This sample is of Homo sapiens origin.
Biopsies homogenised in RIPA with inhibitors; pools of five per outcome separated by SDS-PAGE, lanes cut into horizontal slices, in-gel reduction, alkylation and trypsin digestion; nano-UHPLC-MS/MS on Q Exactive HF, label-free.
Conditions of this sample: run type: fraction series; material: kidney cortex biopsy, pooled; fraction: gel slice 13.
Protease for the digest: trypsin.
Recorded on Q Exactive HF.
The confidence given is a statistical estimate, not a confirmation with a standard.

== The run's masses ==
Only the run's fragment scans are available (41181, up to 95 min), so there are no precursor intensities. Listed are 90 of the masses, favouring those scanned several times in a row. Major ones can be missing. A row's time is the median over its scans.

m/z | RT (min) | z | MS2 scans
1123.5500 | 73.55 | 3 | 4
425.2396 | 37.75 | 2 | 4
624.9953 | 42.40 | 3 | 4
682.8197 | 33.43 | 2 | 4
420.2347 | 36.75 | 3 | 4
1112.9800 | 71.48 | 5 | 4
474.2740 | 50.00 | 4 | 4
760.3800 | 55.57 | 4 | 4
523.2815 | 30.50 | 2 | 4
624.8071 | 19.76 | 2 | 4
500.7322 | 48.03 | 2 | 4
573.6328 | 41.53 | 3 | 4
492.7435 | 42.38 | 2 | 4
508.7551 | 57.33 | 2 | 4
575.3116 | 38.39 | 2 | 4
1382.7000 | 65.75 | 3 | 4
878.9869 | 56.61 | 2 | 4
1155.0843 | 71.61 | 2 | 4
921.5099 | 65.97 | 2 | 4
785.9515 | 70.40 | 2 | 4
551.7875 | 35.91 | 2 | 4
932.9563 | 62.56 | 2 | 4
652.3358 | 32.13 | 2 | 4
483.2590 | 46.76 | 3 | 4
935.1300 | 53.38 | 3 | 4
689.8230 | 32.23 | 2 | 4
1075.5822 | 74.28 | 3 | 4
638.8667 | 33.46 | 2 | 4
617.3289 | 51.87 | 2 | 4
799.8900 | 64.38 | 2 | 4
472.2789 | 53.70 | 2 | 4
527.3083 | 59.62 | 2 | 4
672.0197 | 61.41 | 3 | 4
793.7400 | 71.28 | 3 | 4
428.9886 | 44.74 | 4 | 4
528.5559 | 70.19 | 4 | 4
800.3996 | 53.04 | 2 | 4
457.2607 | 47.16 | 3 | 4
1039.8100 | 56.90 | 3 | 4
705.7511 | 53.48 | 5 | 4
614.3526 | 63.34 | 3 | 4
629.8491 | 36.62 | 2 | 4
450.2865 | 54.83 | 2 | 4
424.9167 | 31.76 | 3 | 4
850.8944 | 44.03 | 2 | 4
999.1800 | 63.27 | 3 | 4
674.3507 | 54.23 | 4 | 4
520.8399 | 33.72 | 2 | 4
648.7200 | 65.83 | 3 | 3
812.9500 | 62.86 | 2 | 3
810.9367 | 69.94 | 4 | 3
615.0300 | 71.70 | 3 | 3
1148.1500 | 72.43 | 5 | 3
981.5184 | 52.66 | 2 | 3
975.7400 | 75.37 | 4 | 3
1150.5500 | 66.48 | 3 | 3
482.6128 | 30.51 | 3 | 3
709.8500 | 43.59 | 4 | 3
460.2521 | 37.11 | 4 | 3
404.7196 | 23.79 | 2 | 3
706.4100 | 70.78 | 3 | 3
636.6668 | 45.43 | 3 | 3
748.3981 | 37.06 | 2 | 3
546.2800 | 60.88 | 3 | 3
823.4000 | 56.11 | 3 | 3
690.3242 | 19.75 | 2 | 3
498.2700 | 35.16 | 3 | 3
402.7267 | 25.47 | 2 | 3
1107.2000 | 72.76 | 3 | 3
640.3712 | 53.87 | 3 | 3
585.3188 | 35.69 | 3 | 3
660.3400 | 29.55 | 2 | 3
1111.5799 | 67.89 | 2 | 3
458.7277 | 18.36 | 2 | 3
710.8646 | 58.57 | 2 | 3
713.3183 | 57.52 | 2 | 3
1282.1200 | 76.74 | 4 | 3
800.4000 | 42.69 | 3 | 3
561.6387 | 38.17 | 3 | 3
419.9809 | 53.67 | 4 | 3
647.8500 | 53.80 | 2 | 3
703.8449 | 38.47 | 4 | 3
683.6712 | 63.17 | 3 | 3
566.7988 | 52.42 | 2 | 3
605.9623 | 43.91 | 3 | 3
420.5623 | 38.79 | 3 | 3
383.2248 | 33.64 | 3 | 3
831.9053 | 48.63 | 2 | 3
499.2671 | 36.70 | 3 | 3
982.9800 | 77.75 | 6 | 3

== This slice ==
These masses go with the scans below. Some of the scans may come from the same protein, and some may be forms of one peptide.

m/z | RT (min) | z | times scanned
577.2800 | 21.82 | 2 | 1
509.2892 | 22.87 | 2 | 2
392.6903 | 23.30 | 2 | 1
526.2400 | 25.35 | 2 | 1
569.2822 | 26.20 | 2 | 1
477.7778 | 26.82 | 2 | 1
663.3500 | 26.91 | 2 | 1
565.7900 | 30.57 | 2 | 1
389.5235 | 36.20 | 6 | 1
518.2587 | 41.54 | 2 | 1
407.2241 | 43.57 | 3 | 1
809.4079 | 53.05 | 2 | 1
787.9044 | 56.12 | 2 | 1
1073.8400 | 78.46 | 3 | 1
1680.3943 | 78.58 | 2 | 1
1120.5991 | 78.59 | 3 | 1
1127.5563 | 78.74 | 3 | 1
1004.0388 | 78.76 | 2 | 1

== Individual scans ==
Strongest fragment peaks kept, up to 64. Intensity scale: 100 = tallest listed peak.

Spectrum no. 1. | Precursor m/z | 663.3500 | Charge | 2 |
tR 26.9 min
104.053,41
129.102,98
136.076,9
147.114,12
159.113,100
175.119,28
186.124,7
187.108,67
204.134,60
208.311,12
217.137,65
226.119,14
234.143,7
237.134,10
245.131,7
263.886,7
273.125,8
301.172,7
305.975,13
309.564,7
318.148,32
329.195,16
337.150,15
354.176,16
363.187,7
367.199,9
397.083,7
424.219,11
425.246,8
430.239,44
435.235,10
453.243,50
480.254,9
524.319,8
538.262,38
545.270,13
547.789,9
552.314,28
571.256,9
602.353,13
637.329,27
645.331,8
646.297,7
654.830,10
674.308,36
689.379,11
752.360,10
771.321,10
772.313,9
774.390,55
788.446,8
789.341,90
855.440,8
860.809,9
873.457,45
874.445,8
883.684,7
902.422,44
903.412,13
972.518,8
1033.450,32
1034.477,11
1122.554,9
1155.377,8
Ions assigned: 147.114 is y1; 204.134 is y2; 367.199 is y3; 424.219 is y4; 538.262 is y5; 637.329 is y6; 774.390 is y7; 873.457 is y8; 972.518 is y9; 354.176 is b3; 453.243 is b4; 552.314 is b5; 689.379 is b6; 788.446 is b7; 480.254 is b9++; 1122.554 is b10; 129.102 is y1-H2O; 186.124 is y2-H2O; 187.108 is y2-NH3; 337.150 is b3-NH3; 435.235 is b4-H2O; 524.319 is a5; 654.830 is prec-NH3++; 136.076 is immonium Y
Plausible peptides: {"(pyro)-QNKVVHVNGYGK": "near certain"}
From: Dihydrolipoyl dehydrogenase, mitochondrial (DLD, P09622)

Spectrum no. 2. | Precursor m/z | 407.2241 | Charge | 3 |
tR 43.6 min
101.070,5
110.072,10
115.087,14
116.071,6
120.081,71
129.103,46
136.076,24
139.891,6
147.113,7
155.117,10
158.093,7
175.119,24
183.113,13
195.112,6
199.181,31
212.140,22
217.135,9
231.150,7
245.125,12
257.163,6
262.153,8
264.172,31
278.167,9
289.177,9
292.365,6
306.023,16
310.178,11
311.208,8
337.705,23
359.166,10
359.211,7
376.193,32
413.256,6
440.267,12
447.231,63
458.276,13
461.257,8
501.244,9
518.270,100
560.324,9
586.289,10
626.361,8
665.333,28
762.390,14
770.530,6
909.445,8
Ions assigned: 175.119 is y1; 262.153 is y2; 376.193 is y3; 447.231 is y4; 518.270 is y5; 665.333 is y6; 762.390 is y7; 909.445 is y8; 183.113 is b2; 311.208 is b3; 458.276 is b4; 278.167 is b5++; 158.093 is y1-NH3; 245.125 is y2-NH3; 359.166 is y3-NH3; 501.244 is y5-NH3; 440.267 is b4-H2O; 155.117 is a2; 120.081 is immonium F
Plausible peptides: {"(+26)-VGKFPFAANSR": "very likely"}
From: Dihydrolipoyl dehydrogenase, mitochondrial (DLD, P09622)

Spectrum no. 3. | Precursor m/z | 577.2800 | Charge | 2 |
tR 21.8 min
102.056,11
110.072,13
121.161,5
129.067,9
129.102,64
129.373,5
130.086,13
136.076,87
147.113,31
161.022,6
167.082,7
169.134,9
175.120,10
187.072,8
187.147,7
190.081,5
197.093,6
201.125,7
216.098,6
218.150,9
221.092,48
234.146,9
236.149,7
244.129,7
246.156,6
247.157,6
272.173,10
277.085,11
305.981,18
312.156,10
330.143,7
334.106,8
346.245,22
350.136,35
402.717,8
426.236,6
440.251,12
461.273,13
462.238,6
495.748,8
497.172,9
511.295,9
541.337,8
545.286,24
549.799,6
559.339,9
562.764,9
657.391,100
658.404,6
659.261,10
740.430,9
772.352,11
Ions assigned: 147.113 is y1; 218.150 is y2; 346.245 is y3; 461.273 is y4; 657.391 is y6; 402.717 is y7++; 495.748 is y9++; 221.092 is b2; 350.136 is b3; 497.172 is b4; 129.102 is y1-H2O; 130.086 is y1-NH3; 201.125 is y2-NH3; 740.430 is y7-CH4SO; 545.286 is prec-CH4SO++; 187.072 is GE internal; 244.129 is DK internal; 277.085 is EM(ox) internal; 312.156 is PVD internal; 334.106 is GEM(ox) internal; 440.251 is PVDK internal; 102.056 is immonium E; 136.076 is immonium Y
Plausible peptides: {"YGEM(ox)PVDKAK": "near certain"}
From: Scaffold protein ILK (ILK, Q13418)

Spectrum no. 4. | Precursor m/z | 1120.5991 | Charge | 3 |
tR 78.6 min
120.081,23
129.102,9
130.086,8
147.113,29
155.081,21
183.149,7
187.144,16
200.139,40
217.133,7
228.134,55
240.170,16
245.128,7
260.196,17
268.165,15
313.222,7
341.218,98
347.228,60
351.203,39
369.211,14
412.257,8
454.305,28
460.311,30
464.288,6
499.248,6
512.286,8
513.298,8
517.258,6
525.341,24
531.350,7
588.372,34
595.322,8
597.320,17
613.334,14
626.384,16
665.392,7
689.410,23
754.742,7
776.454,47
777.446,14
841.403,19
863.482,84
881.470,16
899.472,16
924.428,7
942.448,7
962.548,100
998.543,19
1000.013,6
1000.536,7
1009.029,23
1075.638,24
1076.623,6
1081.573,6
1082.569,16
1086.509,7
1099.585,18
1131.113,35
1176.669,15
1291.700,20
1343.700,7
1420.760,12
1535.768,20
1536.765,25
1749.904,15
Ions assigned: 147.113 is y1; 260.196 is y2; 347.228 is y3; 460.311 is y4; 531.350 is y5; 588.372 is y6; 689.410 is y7; 776.454 is y8; 863.482 is y9; 962.548 is y10; 1075.638 is y11; 1176.669 is y12; 1291.700 is y13; 1420.760 is y14; 1535.768 is y15; 1749.904 is y17; 1009.029 is y20++; 1082.569 is y21++; 1131.113 is y22++; 228.134 is b2; 341.218 is b3; 454.305 is b4; 525.341 is b5; 626.384 is b6; 899.472 is b9; 998.543 is b10; 1099.585 is b11; 1343.700 is b13; 129.102 is y1-H2O; 130.086 is y1-NH3; 1000.536 is y20-NH3++; 665.392 is b7-H2O; 881.470 is b9-H2O; 1081.573 is b11-H2O; 200.139 is a2; 313.222 is a3; 155.081 is PG internal; 217.133 is PF-CO internal; 245.128 is PF internal; 268.165 is PGI internal; 369.211 is PGIT internal; 512.286 is PFPGI internal; 597.320 is PGITID internal; 613.334 is PFPGIT internal; 120.081 is immonium F; 1536.765 is y15 13C
Plausible peptides: {"NILIATGSEVTPFPGITIDEDTIVSSTGALSLK": "near certain"}
From: Dihydrolipoyl dehydrogenase, mitochondrial (DLD, P09622)

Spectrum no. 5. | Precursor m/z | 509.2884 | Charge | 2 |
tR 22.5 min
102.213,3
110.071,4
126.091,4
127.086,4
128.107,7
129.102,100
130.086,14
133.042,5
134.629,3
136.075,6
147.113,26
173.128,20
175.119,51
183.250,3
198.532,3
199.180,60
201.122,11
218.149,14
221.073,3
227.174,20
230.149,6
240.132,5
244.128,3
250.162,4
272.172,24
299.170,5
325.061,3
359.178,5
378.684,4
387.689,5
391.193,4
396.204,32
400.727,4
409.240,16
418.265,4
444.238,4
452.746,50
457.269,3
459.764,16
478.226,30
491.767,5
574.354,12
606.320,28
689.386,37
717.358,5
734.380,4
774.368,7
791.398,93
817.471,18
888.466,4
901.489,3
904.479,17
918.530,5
Ions assigned: 175.119 is y1; 391.193 is y3; 478.226 is y4; 606.320 is y5; 734.380 is y6; 791.398 is y7; 396.204 is y7++; 904.479 is y8; 452.746 is y8++; 227.174 is b2; 717.358 is y6-NH3; 359.178 is y6-NH3++; 774.368 is y7-NH3; 387.689 is y7-NH3++; 199.180 is a2; 299.170 is LGQ internal
Plausible peptides: {"ILGQKSTDR": "near certain"}
From: Dihydrolipoyl dehydrogenase, mitochondrial (DLD, P09622)
Probable second peptide in the scan: VTKDGVTVAK, 2+, precursor 509.30. Ions: 147.113 is y1; 201.122 is b2; 218.149 is y2; 418.265 is y4; 574.354 is y6; 689.386 is y7; 918.530 is y9

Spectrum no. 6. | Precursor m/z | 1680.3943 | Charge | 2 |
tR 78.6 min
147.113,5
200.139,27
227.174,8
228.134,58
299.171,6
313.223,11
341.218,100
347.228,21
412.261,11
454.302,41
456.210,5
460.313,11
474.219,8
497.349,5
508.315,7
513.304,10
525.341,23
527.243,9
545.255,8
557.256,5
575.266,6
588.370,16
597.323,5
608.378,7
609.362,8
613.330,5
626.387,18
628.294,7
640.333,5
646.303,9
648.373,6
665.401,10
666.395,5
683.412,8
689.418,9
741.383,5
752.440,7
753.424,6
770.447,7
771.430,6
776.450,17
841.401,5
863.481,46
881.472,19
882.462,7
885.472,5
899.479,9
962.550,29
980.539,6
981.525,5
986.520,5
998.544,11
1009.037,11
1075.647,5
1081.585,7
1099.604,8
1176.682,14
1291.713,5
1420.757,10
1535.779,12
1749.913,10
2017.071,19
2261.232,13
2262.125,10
Same neutral mass as scan 4, in a different charge state and at about the same time. Recurring here: scan 4's y9, y10, y12, y13, y14, y15, y17 and y20++.
Ions assigned: 147.113 is y1; 347.228 is y3; 460.313 is y4; 588.370 is y6; 689.418 is y7; 776.450 is y8; 863.481 is y9; 962.550 is y10; 1176.682 is y12; 1291.713 is y13; 1420.757 is y14; 1535.779 is y15; 1749.913 is y17; 2017.071 is y20; 1009.037 is y20++; 228.134 is b2; 341.218 is b3; 454.302 is b4; 525.341 is b5; 626.387 is b6; 683.412 is b7; 770.447 is b8; 899.479 is b9; 998.544 is b10; 1099.604 is b11; 508.315 is b5-NH3; 608.378 is b6-H2O; 609.362 is b6-NH3; 665.401 is b7-H2O; 881.472 is b9-H2O; 882.462 is b9-NH3; 980.539 is b10-H2O; 981.525 is b10-NH3; 1081.585 is b11-H2O; 200.139 is a2; 313.223 is a3; 227.174 is IL internal; 597.323 is PGITID internal; 613.330 is PFPGIT internal
Plausible peptides: {"NILIATGSEVTPFPGITIDEDTIVSSTGALSLK": "near certain"}
From: Dihydrolipoyl dehydrogenase, mitochondrial (DLD, P09622)

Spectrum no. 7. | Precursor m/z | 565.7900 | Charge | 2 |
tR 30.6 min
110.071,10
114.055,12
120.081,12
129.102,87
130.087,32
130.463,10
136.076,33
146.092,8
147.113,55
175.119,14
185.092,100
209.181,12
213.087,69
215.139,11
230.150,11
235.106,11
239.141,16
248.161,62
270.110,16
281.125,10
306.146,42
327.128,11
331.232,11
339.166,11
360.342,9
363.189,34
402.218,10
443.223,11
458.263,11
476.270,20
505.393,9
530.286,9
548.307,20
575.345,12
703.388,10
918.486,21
Ions assigned: 147.113 is y1; 248.161 is y2; 363.189 is y3; 476.270 is y4; 575.345 is y5; 703.388 is y6; 918.486 is y9; 213.087 is b2; 270.110 is b3; 327.128 is b4; 129.102 is y1-H2O; 130.087 is y1-NH3; 230.150 is y2-H2O; 458.263 is y4-H2O; 185.092 is a2
Plausible peptides: {"(+26)-ADGGTQVIDTK": "very likely"}
From: Dihydrolipoyl dehydrogenase, mitochondrial (DLD, P09622)

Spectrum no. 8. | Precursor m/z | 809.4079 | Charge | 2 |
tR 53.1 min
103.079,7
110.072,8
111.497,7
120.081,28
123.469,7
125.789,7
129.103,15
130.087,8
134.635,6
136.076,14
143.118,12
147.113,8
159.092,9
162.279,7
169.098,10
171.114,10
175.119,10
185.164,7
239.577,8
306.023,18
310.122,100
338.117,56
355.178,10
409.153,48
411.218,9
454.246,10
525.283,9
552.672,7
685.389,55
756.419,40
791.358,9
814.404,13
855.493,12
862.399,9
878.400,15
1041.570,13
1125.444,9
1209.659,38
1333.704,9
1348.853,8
Ions assigned: 147.113 is y1; 685.389 is y6; 756.419 is y7; 855.493 is y8; 1041.570 is y9; 1209.659 is y11; 338.117 is b2; 409.153 is b3; 862.399 is b7; 129.103 is y1-H2O; 130.087 is y1-NH3; 310.122 is a2; 143.118 is VA-CO internal; 169.098 is AP internal; 171.114 is VA internal; 355.178 is PAW internal; 454.246 is PAWV internal; 525.283 is PAWVA internal; 136.076 is immonium Y; 159.092 is immonium W
Plausible peptides: {"(carb)-MYAPAWVAPEALQK": "very likely"}
From: Scaffold protein ILK (ILK, Q13418)

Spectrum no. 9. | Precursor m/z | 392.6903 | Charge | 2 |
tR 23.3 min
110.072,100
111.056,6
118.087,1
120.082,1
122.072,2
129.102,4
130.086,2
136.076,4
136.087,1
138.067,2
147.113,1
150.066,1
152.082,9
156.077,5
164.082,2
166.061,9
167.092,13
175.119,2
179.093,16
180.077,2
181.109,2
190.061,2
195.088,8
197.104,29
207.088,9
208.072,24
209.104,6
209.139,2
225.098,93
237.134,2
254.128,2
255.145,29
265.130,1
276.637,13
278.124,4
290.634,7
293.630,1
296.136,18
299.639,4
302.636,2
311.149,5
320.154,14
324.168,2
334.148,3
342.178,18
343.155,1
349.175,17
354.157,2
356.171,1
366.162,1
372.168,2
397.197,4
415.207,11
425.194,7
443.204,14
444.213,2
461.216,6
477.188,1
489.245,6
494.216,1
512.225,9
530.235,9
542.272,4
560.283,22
Ions assigned: 118.087 is y1; 255.145 is y2; 342.178 is y3; 489.245 is y4; 560.283 is y5; 349.175 is y6++; 225.098 is b2; 296.136 is b3; 443.204 is b4; 530.235 is b5; 334.148 is b6++; 237.134 is y2-H2O; 324.168 is y3-H2O; 542.272 is y5-H2O; 207.088 is b2-H2O; 278.124 is b3-H2O; 425.194 is b4-H2O; 512.225 is b5-H2O; 197.104 is a2; 415.207 is a4; 181.109 is HA-CO internal; 209.104 is HA internal; 354.157 is FSH-H2O internal; 356.171 is HAF internal; 372.168 is FSH internal; 110.072 is immonium H; 120.082 is immonium F
Plausible peptides: {"SHAFSHV": "near certain"}
From: PDZ and LIM domain protein 7 (PDLIM7, Q9NR12)

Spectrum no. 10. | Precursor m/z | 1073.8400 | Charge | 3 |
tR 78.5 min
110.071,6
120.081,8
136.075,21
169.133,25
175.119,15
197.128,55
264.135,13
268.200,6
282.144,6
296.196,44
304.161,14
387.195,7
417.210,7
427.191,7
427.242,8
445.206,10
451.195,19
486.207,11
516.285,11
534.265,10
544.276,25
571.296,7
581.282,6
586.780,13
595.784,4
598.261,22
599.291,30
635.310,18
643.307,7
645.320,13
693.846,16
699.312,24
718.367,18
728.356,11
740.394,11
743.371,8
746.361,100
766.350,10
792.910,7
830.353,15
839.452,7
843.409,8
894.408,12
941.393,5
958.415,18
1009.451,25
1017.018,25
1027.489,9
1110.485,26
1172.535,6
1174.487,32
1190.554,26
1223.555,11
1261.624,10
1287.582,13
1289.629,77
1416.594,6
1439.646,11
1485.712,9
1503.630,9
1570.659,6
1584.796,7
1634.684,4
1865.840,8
Ions assigned: 175.119 is y1; 304.161 is y2; 451.195 is y3; 598.261 is y4; 699.312 is y5; 830.353 is y6; 958.415 is y7; 1174.487 is y9; 1287.582 is y10; 1416.594 is y11; 1503.630 is y12; 1634.684 is y13; 486.207 is b5; 599.291 is b6; 746.361 is b7; 843.409 is b8; 1027.489 is b10; 1190.554 is b11; 595.784 is b11++; 1289.629 is b12; 645.320 is b12++; 693.846 is b13++; 743.371 is b14++; 1584.796 is b15; 792.910 is b15++; 387.195 is y3-CH4SO; 534.265 is y4-CH4SO; 635.310 is y5-CH4SO; 766.350 is y6-CH4SO; 894.408 is y7-CH4SO; 941.393 is y7-NH3; 1110.485 is y9-CH4SO; 1439.646 is y12-CH4SO; 581.282 is b6-H2O; 728.356 is b7-H2O; 1172.535 is b11-H2O; 586.780 is b11-H2O++; 571.296 is a6; 718.367 is a7; 169.133 is VP-CO internal; 197.128 is VP internal; 264.135 is PPS-H2O internal; 282.144 is PPS internal; 296.196 is VPV internal; 445.206 is PPSY internal; 544.276 is PPSYV internal; 643.307 is PVVMSE internal; 110.071 is immonium H; 120.081 is immonium F; 136.075 is immonium Y
Plausible peptides: {"HSGGFIFPPSYVPVVMSELTDQMTFM(ox)ER picked at isotope +1": "very likely"}
From: UDP-glucuronosyltransferase 2B7 (UGT2B7, P16662)

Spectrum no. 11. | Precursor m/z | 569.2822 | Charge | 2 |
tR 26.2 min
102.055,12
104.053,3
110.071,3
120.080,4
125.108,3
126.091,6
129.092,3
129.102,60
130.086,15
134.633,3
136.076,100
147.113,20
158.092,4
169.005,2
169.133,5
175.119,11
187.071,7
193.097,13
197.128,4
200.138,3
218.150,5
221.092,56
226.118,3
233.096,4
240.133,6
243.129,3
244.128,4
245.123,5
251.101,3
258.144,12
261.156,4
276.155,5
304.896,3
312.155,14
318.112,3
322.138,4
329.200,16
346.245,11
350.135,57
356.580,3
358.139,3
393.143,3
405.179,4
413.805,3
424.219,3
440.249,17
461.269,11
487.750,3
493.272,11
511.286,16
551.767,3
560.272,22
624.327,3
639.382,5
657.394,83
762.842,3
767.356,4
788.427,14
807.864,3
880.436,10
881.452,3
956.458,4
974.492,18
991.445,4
Relative to scan 3, this peptide measures about 16.00 Da lighter. Recurring here: scan 3's b2, b3, y1, y2, y3, y4 and y6. Moved by the same mass, divided by the ion's charge: scan 3's y9++ to 487.750.
Ions assigned: 147.113 is y1; 218.150 is y2; 346.245 is y3; 461.269 is y4; 657.394 is y6; 329.200 is y6++; 788.427 is y7; 974.492 is y9; 487.750 is y9++; 221.092 is b2; 350.135 is b3; 991.445 is b9; 129.102 is y1-H2O; 130.086 is y1-NH3; 200.138 is y2-H2O; 639.382 is y6-H2O; 193.097 is a2; 322.138 is a3; 560.272 is prec-H2O++; 169.133 is PV-CO internal; 187.071 is GE internal; 197.128 is PV internal; 244.128 is DK internal; 312.155 is PVD internal; 318.112 is GEM internal; 440.249 is PVDK internal; 511.286 is PVDKA internal; 102.055 is immonium E; 104.053 is immonium M; 136.076 is immonium Y
Plausible peptides: {"YGEMPVDKAK": "near certain"}
From: Scaffold protein ILK (ILK, Q13418)

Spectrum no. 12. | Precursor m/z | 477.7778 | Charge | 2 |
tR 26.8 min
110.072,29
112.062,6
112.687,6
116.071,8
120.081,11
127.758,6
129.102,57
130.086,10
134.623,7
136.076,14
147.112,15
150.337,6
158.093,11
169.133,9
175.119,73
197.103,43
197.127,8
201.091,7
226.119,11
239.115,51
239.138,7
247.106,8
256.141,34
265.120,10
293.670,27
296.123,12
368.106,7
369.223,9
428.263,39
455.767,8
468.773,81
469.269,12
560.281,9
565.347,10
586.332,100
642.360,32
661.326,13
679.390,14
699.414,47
Ions assigned: 175.119 is y1; 586.332 is y5; 293.670 is y5++; 699.414 is y6; 428.263 is y7++; 256.141 is b2; 369.223 is b3; 565.347 is b5; 679.390 is b6; 158.093 is y1-NH3; 239.115 is b2-NH3; 468.773 is prec-H2O++; 469.269 is prec-NH3++; 169.133 is PV-CO internal; 197.127 is PV internal
Plausible peptides: {"(ac)-GRIPVNTR": "very likely"}
From: Dihydrolipoyl dehydrogenase, mitochondrial (DLD, P09622)

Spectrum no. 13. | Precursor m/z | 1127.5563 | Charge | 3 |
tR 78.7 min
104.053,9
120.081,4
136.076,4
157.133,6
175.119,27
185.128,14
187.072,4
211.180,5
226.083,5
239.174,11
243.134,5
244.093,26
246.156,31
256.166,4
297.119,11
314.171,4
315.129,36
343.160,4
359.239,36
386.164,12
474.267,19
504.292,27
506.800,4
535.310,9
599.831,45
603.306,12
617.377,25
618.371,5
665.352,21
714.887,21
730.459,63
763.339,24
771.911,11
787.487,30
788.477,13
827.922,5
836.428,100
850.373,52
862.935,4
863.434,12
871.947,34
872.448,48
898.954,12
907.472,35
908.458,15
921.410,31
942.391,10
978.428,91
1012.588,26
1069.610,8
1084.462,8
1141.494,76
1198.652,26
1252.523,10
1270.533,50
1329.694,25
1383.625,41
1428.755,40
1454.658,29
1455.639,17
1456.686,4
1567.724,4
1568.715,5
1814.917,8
Ions assigned: 175.119 is y1; 246.156 is y2; 359.239 is y3; 474.267 is y4; 603.306 is y5; 763.339 is y6; 850.373 is y7; 921.410 is y8; 978.428 is y9; 1141.494 is y10; 1270.533 is y11; 1383.625 is y12; 1454.658 is y13; 1567.724 is y14; 239.174 is b2; 504.292 is b5; 617.377 is b6; 730.459 is b7; 787.487 is b8; 1012.588 is b11; 506.800 is b11++; 1069.610 is b12; 535.310 is b12++; 1198.652 is b13; 599.831 is b13++; 1329.694 is b14; 665.352 is b14++; 1428.755 is b15; 714.887 is b15++; 771.911 is b16++; 836.428 is b17++; 871.947 is b18++; 907.472 is b19++; 1252.523 is y11-H2O; 827.922 is b17-NH3++; 862.935 is b18-H2O++; 863.434 is b18-NH3++; 898.954 is b19-NH3++; 211.180 is a2; 157.133 is AL-CO internal; 185.128 is AL internal; 187.072 is GE internal; 226.083 is NE-H2O internal; 243.134 is LE internal; 244.093 is NE internal; 256.166 is AAL internal; 297.119 is NEA-H2O internal; 314.171 is ALE internal; 315.129 is NEA internal; 343.160 is VNE internal; 386.164 is NEAA internal; 104.053 is immonium M; 136.076 is immonium Y; 872.448 is b18++ 13C; 1568.715 is y14 13C
Plausible peptides: {"(+26)-VLGAHILGPGAGEMVNEAALALEYGASC(cam)EDIAR": "toss-up"}
From: Dihydrolipoyl dehydrogenase, mitochondrial (DLD, P09622), if the peptide is right

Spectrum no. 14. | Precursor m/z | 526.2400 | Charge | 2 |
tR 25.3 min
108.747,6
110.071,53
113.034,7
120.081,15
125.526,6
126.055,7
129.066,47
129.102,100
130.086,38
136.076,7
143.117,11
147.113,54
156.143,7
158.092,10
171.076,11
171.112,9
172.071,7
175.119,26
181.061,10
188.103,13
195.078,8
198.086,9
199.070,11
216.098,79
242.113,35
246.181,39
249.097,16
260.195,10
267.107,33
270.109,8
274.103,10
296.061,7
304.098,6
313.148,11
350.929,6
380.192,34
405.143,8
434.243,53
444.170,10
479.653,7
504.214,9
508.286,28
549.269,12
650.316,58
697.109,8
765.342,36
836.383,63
Ions assigned: 147.113 is y1; 246.181 is y2; 434.243 is y4; 549.269 is y5; 650.316 is y6; 765.342 is y7; 836.383 is y8; 216.098 is b2; 129.102 is y1-H2O; 130.086 is y1-NH3; 198.086 is b2-H2O; 199.070 is b2-NH3; 270.109 is b3-NH3; 188.103 is a2; 274.103 is TDG internal; 304.098 is DGM internal; 405.143 is TDGM internal
Plausible peptides: {"TNADTDGMVK": "near certain"}
From: Dihydrolipoyl dehydrogenase, mitochondrial (DLD, P09622)

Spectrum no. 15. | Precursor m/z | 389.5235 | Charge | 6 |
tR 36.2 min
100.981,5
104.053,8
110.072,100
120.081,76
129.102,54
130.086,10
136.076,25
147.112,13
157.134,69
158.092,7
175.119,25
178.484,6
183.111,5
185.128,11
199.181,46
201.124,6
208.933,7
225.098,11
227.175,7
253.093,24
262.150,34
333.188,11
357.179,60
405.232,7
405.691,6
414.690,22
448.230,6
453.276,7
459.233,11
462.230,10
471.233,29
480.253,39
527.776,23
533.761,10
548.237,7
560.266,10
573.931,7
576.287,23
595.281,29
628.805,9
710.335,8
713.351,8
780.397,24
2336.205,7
Ions assigned: 175.119 is y1; 262.150 is y2; 333.188 is y3; 480.253 is y4; 595.281 is y5; 780.397 is y7; 459.233 is y8++; 560.266 is y10++; 628.805 is y11++; 710.335 is y12++; 573.931 is y14+++; 185.128 is b2; 158.092 is y1-NH3; 448.230 is b8-H2O++; 157.134 is a2; 199.181 is LL-CO internal; 225.098 is SH internal; 227.175 is LL internal; 462.230 is KDFA internal; 104.053 is immonium M; 110.072 is immonium H; 120.081 is immonium F; 136.076 is immonium Y
Plausible peptides: {"ALLNNSHYYHMAHGKDFASR": "near certain"}
From: Dihydrolipoyl dehydrogenase, mitochondrial (DLD, P09622)

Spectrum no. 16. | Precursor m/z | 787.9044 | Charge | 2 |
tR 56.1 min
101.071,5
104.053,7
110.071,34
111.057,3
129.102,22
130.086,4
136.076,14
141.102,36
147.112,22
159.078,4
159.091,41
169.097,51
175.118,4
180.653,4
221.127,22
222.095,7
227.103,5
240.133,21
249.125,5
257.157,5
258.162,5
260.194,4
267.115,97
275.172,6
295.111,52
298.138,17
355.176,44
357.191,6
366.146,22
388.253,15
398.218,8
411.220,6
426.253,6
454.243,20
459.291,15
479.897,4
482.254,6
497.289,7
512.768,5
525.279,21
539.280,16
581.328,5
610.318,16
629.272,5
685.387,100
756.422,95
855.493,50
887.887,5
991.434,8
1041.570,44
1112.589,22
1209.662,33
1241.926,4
Relative to scan 8, this peptide measures about 43.01 Da lighter. Recurring here: scan 8's y1, y6, y7, y8, y9 and y11. Moved by the same mass: scan 8's b2 to 295.111, b3 to 366.146.
Ions assigned: 147.112 is y1; 275.172 is y2; 388.253 is y3; 459.291 is y4; 685.387 is y6; 756.422 is y7; 855.493 is y8; 1041.570 is y9; 1209.662 is y11; 295.111 is b2; 366.146 is b3; 129.102 is y1-H2O; 130.086 is y1-NH3; 512.768 is y9-NH3++; 267.115 is a2; 141.102 is AP-CO internal; 169.097 is AP internal; 227.103 is PE internal; 240.133 is APA internal; 298.138 is APE internal; 355.176 is PAW internal; 357.191 is AWV internal; 411.220 is PEAL internal; 454.243 is PAWV internal; 525.279 is PAWVA internal; 539.280 is PEALQ internal; 101.071 is immonium Q; 104.053 is immonium M; 136.076 is immonium Y; 159.091 is immonium W
Plausible peptides: {"MYAPAWVAPEALQK": "near certain"}
From: Scaffold protein ILK (ILK, Q13418)

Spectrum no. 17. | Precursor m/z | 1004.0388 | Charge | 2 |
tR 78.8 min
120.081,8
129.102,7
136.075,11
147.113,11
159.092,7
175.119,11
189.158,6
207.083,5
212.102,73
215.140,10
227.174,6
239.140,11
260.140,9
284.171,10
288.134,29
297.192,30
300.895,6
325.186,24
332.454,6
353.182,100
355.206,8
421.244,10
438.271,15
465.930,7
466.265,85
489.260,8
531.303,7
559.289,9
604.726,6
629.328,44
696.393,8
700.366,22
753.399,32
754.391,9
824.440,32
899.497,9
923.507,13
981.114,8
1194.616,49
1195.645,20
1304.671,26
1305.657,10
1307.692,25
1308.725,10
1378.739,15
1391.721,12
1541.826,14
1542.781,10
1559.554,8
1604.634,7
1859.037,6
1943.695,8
Ions assigned: 147.113 is y1; 284.171 is y2; 355.206 is y3; 696.393 is y6; 753.399 is y7; 824.440 is y8; 923.507 is y9; 1194.616 is y12; 1307.692 is y13; 1378.739 is y14; 1541.826 is y15; 239.140 is b2; 353.182 is b3; 466.265 is b4; 629.328 is b5; 700.366 is b6; 129.102 is y1-H2O; 1391.721 is b14-NH3; 325.186 is a3; 438.271 is a4; 212.102 is PN internal; 559.289 is PNIYA internal; 136.075 is immonium Y
Plausible peptides: {"(fo)-IPNIYAIGDVVAGPMLAHK": "very likely"}
From: Dihydrolipoyl dehydrogenase, mitochondrial (DLD, P09622)

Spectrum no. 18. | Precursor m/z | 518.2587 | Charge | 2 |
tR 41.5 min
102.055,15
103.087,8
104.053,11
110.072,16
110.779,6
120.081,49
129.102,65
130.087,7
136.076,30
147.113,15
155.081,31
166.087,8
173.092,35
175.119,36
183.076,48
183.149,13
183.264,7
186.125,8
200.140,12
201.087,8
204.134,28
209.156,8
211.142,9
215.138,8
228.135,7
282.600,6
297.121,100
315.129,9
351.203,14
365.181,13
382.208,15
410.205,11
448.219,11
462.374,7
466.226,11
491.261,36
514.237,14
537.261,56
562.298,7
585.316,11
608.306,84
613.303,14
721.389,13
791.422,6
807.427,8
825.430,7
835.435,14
Ions assigned: 147.113 is y1; 204.134 is y2; 351.203 is y3; 466.226 is y4; 537.261 is y5; 608.306 is y6; 721.389 is y7; 835.435 is y8; 201.087 is b2; 315.129 is b3; 129.102 is y1-H2O; 130.087 is y1-NH3; 186.125 is y2-H2O; 448.219 is y4-H2O; 183.076 is b2-H2O; 297.121 is b3-H2O; 410.205 is b4-H2O; 102.055 is a1; 173.092 is a2; 200.140 is NL-CO internal; 228.135 is NL internal; 120.081 is immonium F
Plausible peptides: {"EANLAAS(fo)FGK": "very likely"}
From: Dihydrolipoyl dehydrogenase, mitochondrial (DLD, P09622)

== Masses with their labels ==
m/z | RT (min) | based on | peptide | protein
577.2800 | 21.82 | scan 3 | YGEM(ox)PVDKAK | ILK
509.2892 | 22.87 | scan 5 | ILGQKSTDR | DLD
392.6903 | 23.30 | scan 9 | SHAFSHV | PDLIM7
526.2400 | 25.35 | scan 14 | TNADTDGMVK | DLD
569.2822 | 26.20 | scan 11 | YGEMPVDKAK | ILK
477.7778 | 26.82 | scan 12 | (ac)-GRIPVNTR | DLD
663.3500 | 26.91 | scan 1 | (pyro)-QNKVVHVNGYGK | DLD
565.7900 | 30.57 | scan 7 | (+26)-ADGGTQVIDTK | DLD
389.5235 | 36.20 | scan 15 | ALLNNSHYYHMAHGKDFASR | DLD
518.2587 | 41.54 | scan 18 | EANLAAS(fo)FGK | DLD
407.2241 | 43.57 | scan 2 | (+26)-VGKFPFAANSR | DLD
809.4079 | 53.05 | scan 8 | (carb)-MYAPAWVAPEALQK | ILK
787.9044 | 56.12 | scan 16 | MYAPAWVAPEALQK | ILK
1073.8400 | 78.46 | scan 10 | HSGGFIFPPSYVPVVMSELTDQMTFM(ox)ER picked at isotope +1 | UGT2B7
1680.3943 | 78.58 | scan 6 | NILIATGSEVTPFPGITIDEDTIVSSTGALSLK | DLD
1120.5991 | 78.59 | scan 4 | NILIATGSEVTPFPGITIDEDTIVSSTGALSLK | DLD
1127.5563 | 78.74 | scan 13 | (+26)-VLGAHILGPGAGEMVNEAALALEYGASC(cam)EDIAR (only a guess) | DLD, if the peptide is right
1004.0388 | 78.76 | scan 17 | (fo)-IPNIYAIGDVVAGPMLAHK | DLD

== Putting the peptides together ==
- Scans 1, 2, 4, 5, 6, 7, 12, 14, 15, 17 and 18: 10 peptides of Dihydrolipoyl dehydrogenase, mitochondrial (DLD, P09622). These scans cover residues 90-109, 144-155, 167-210, 335-342, 347-365, 418-428, 431-449 and 496-505 of its 509 residues. Scan 13 may belong here too.
- Scans 3, 8, 11 and 16: 2 peptides of Scaffold protein ILK (ILK, Q13418). These scans cover residues 132-141 and 350-363 of its 452 residues.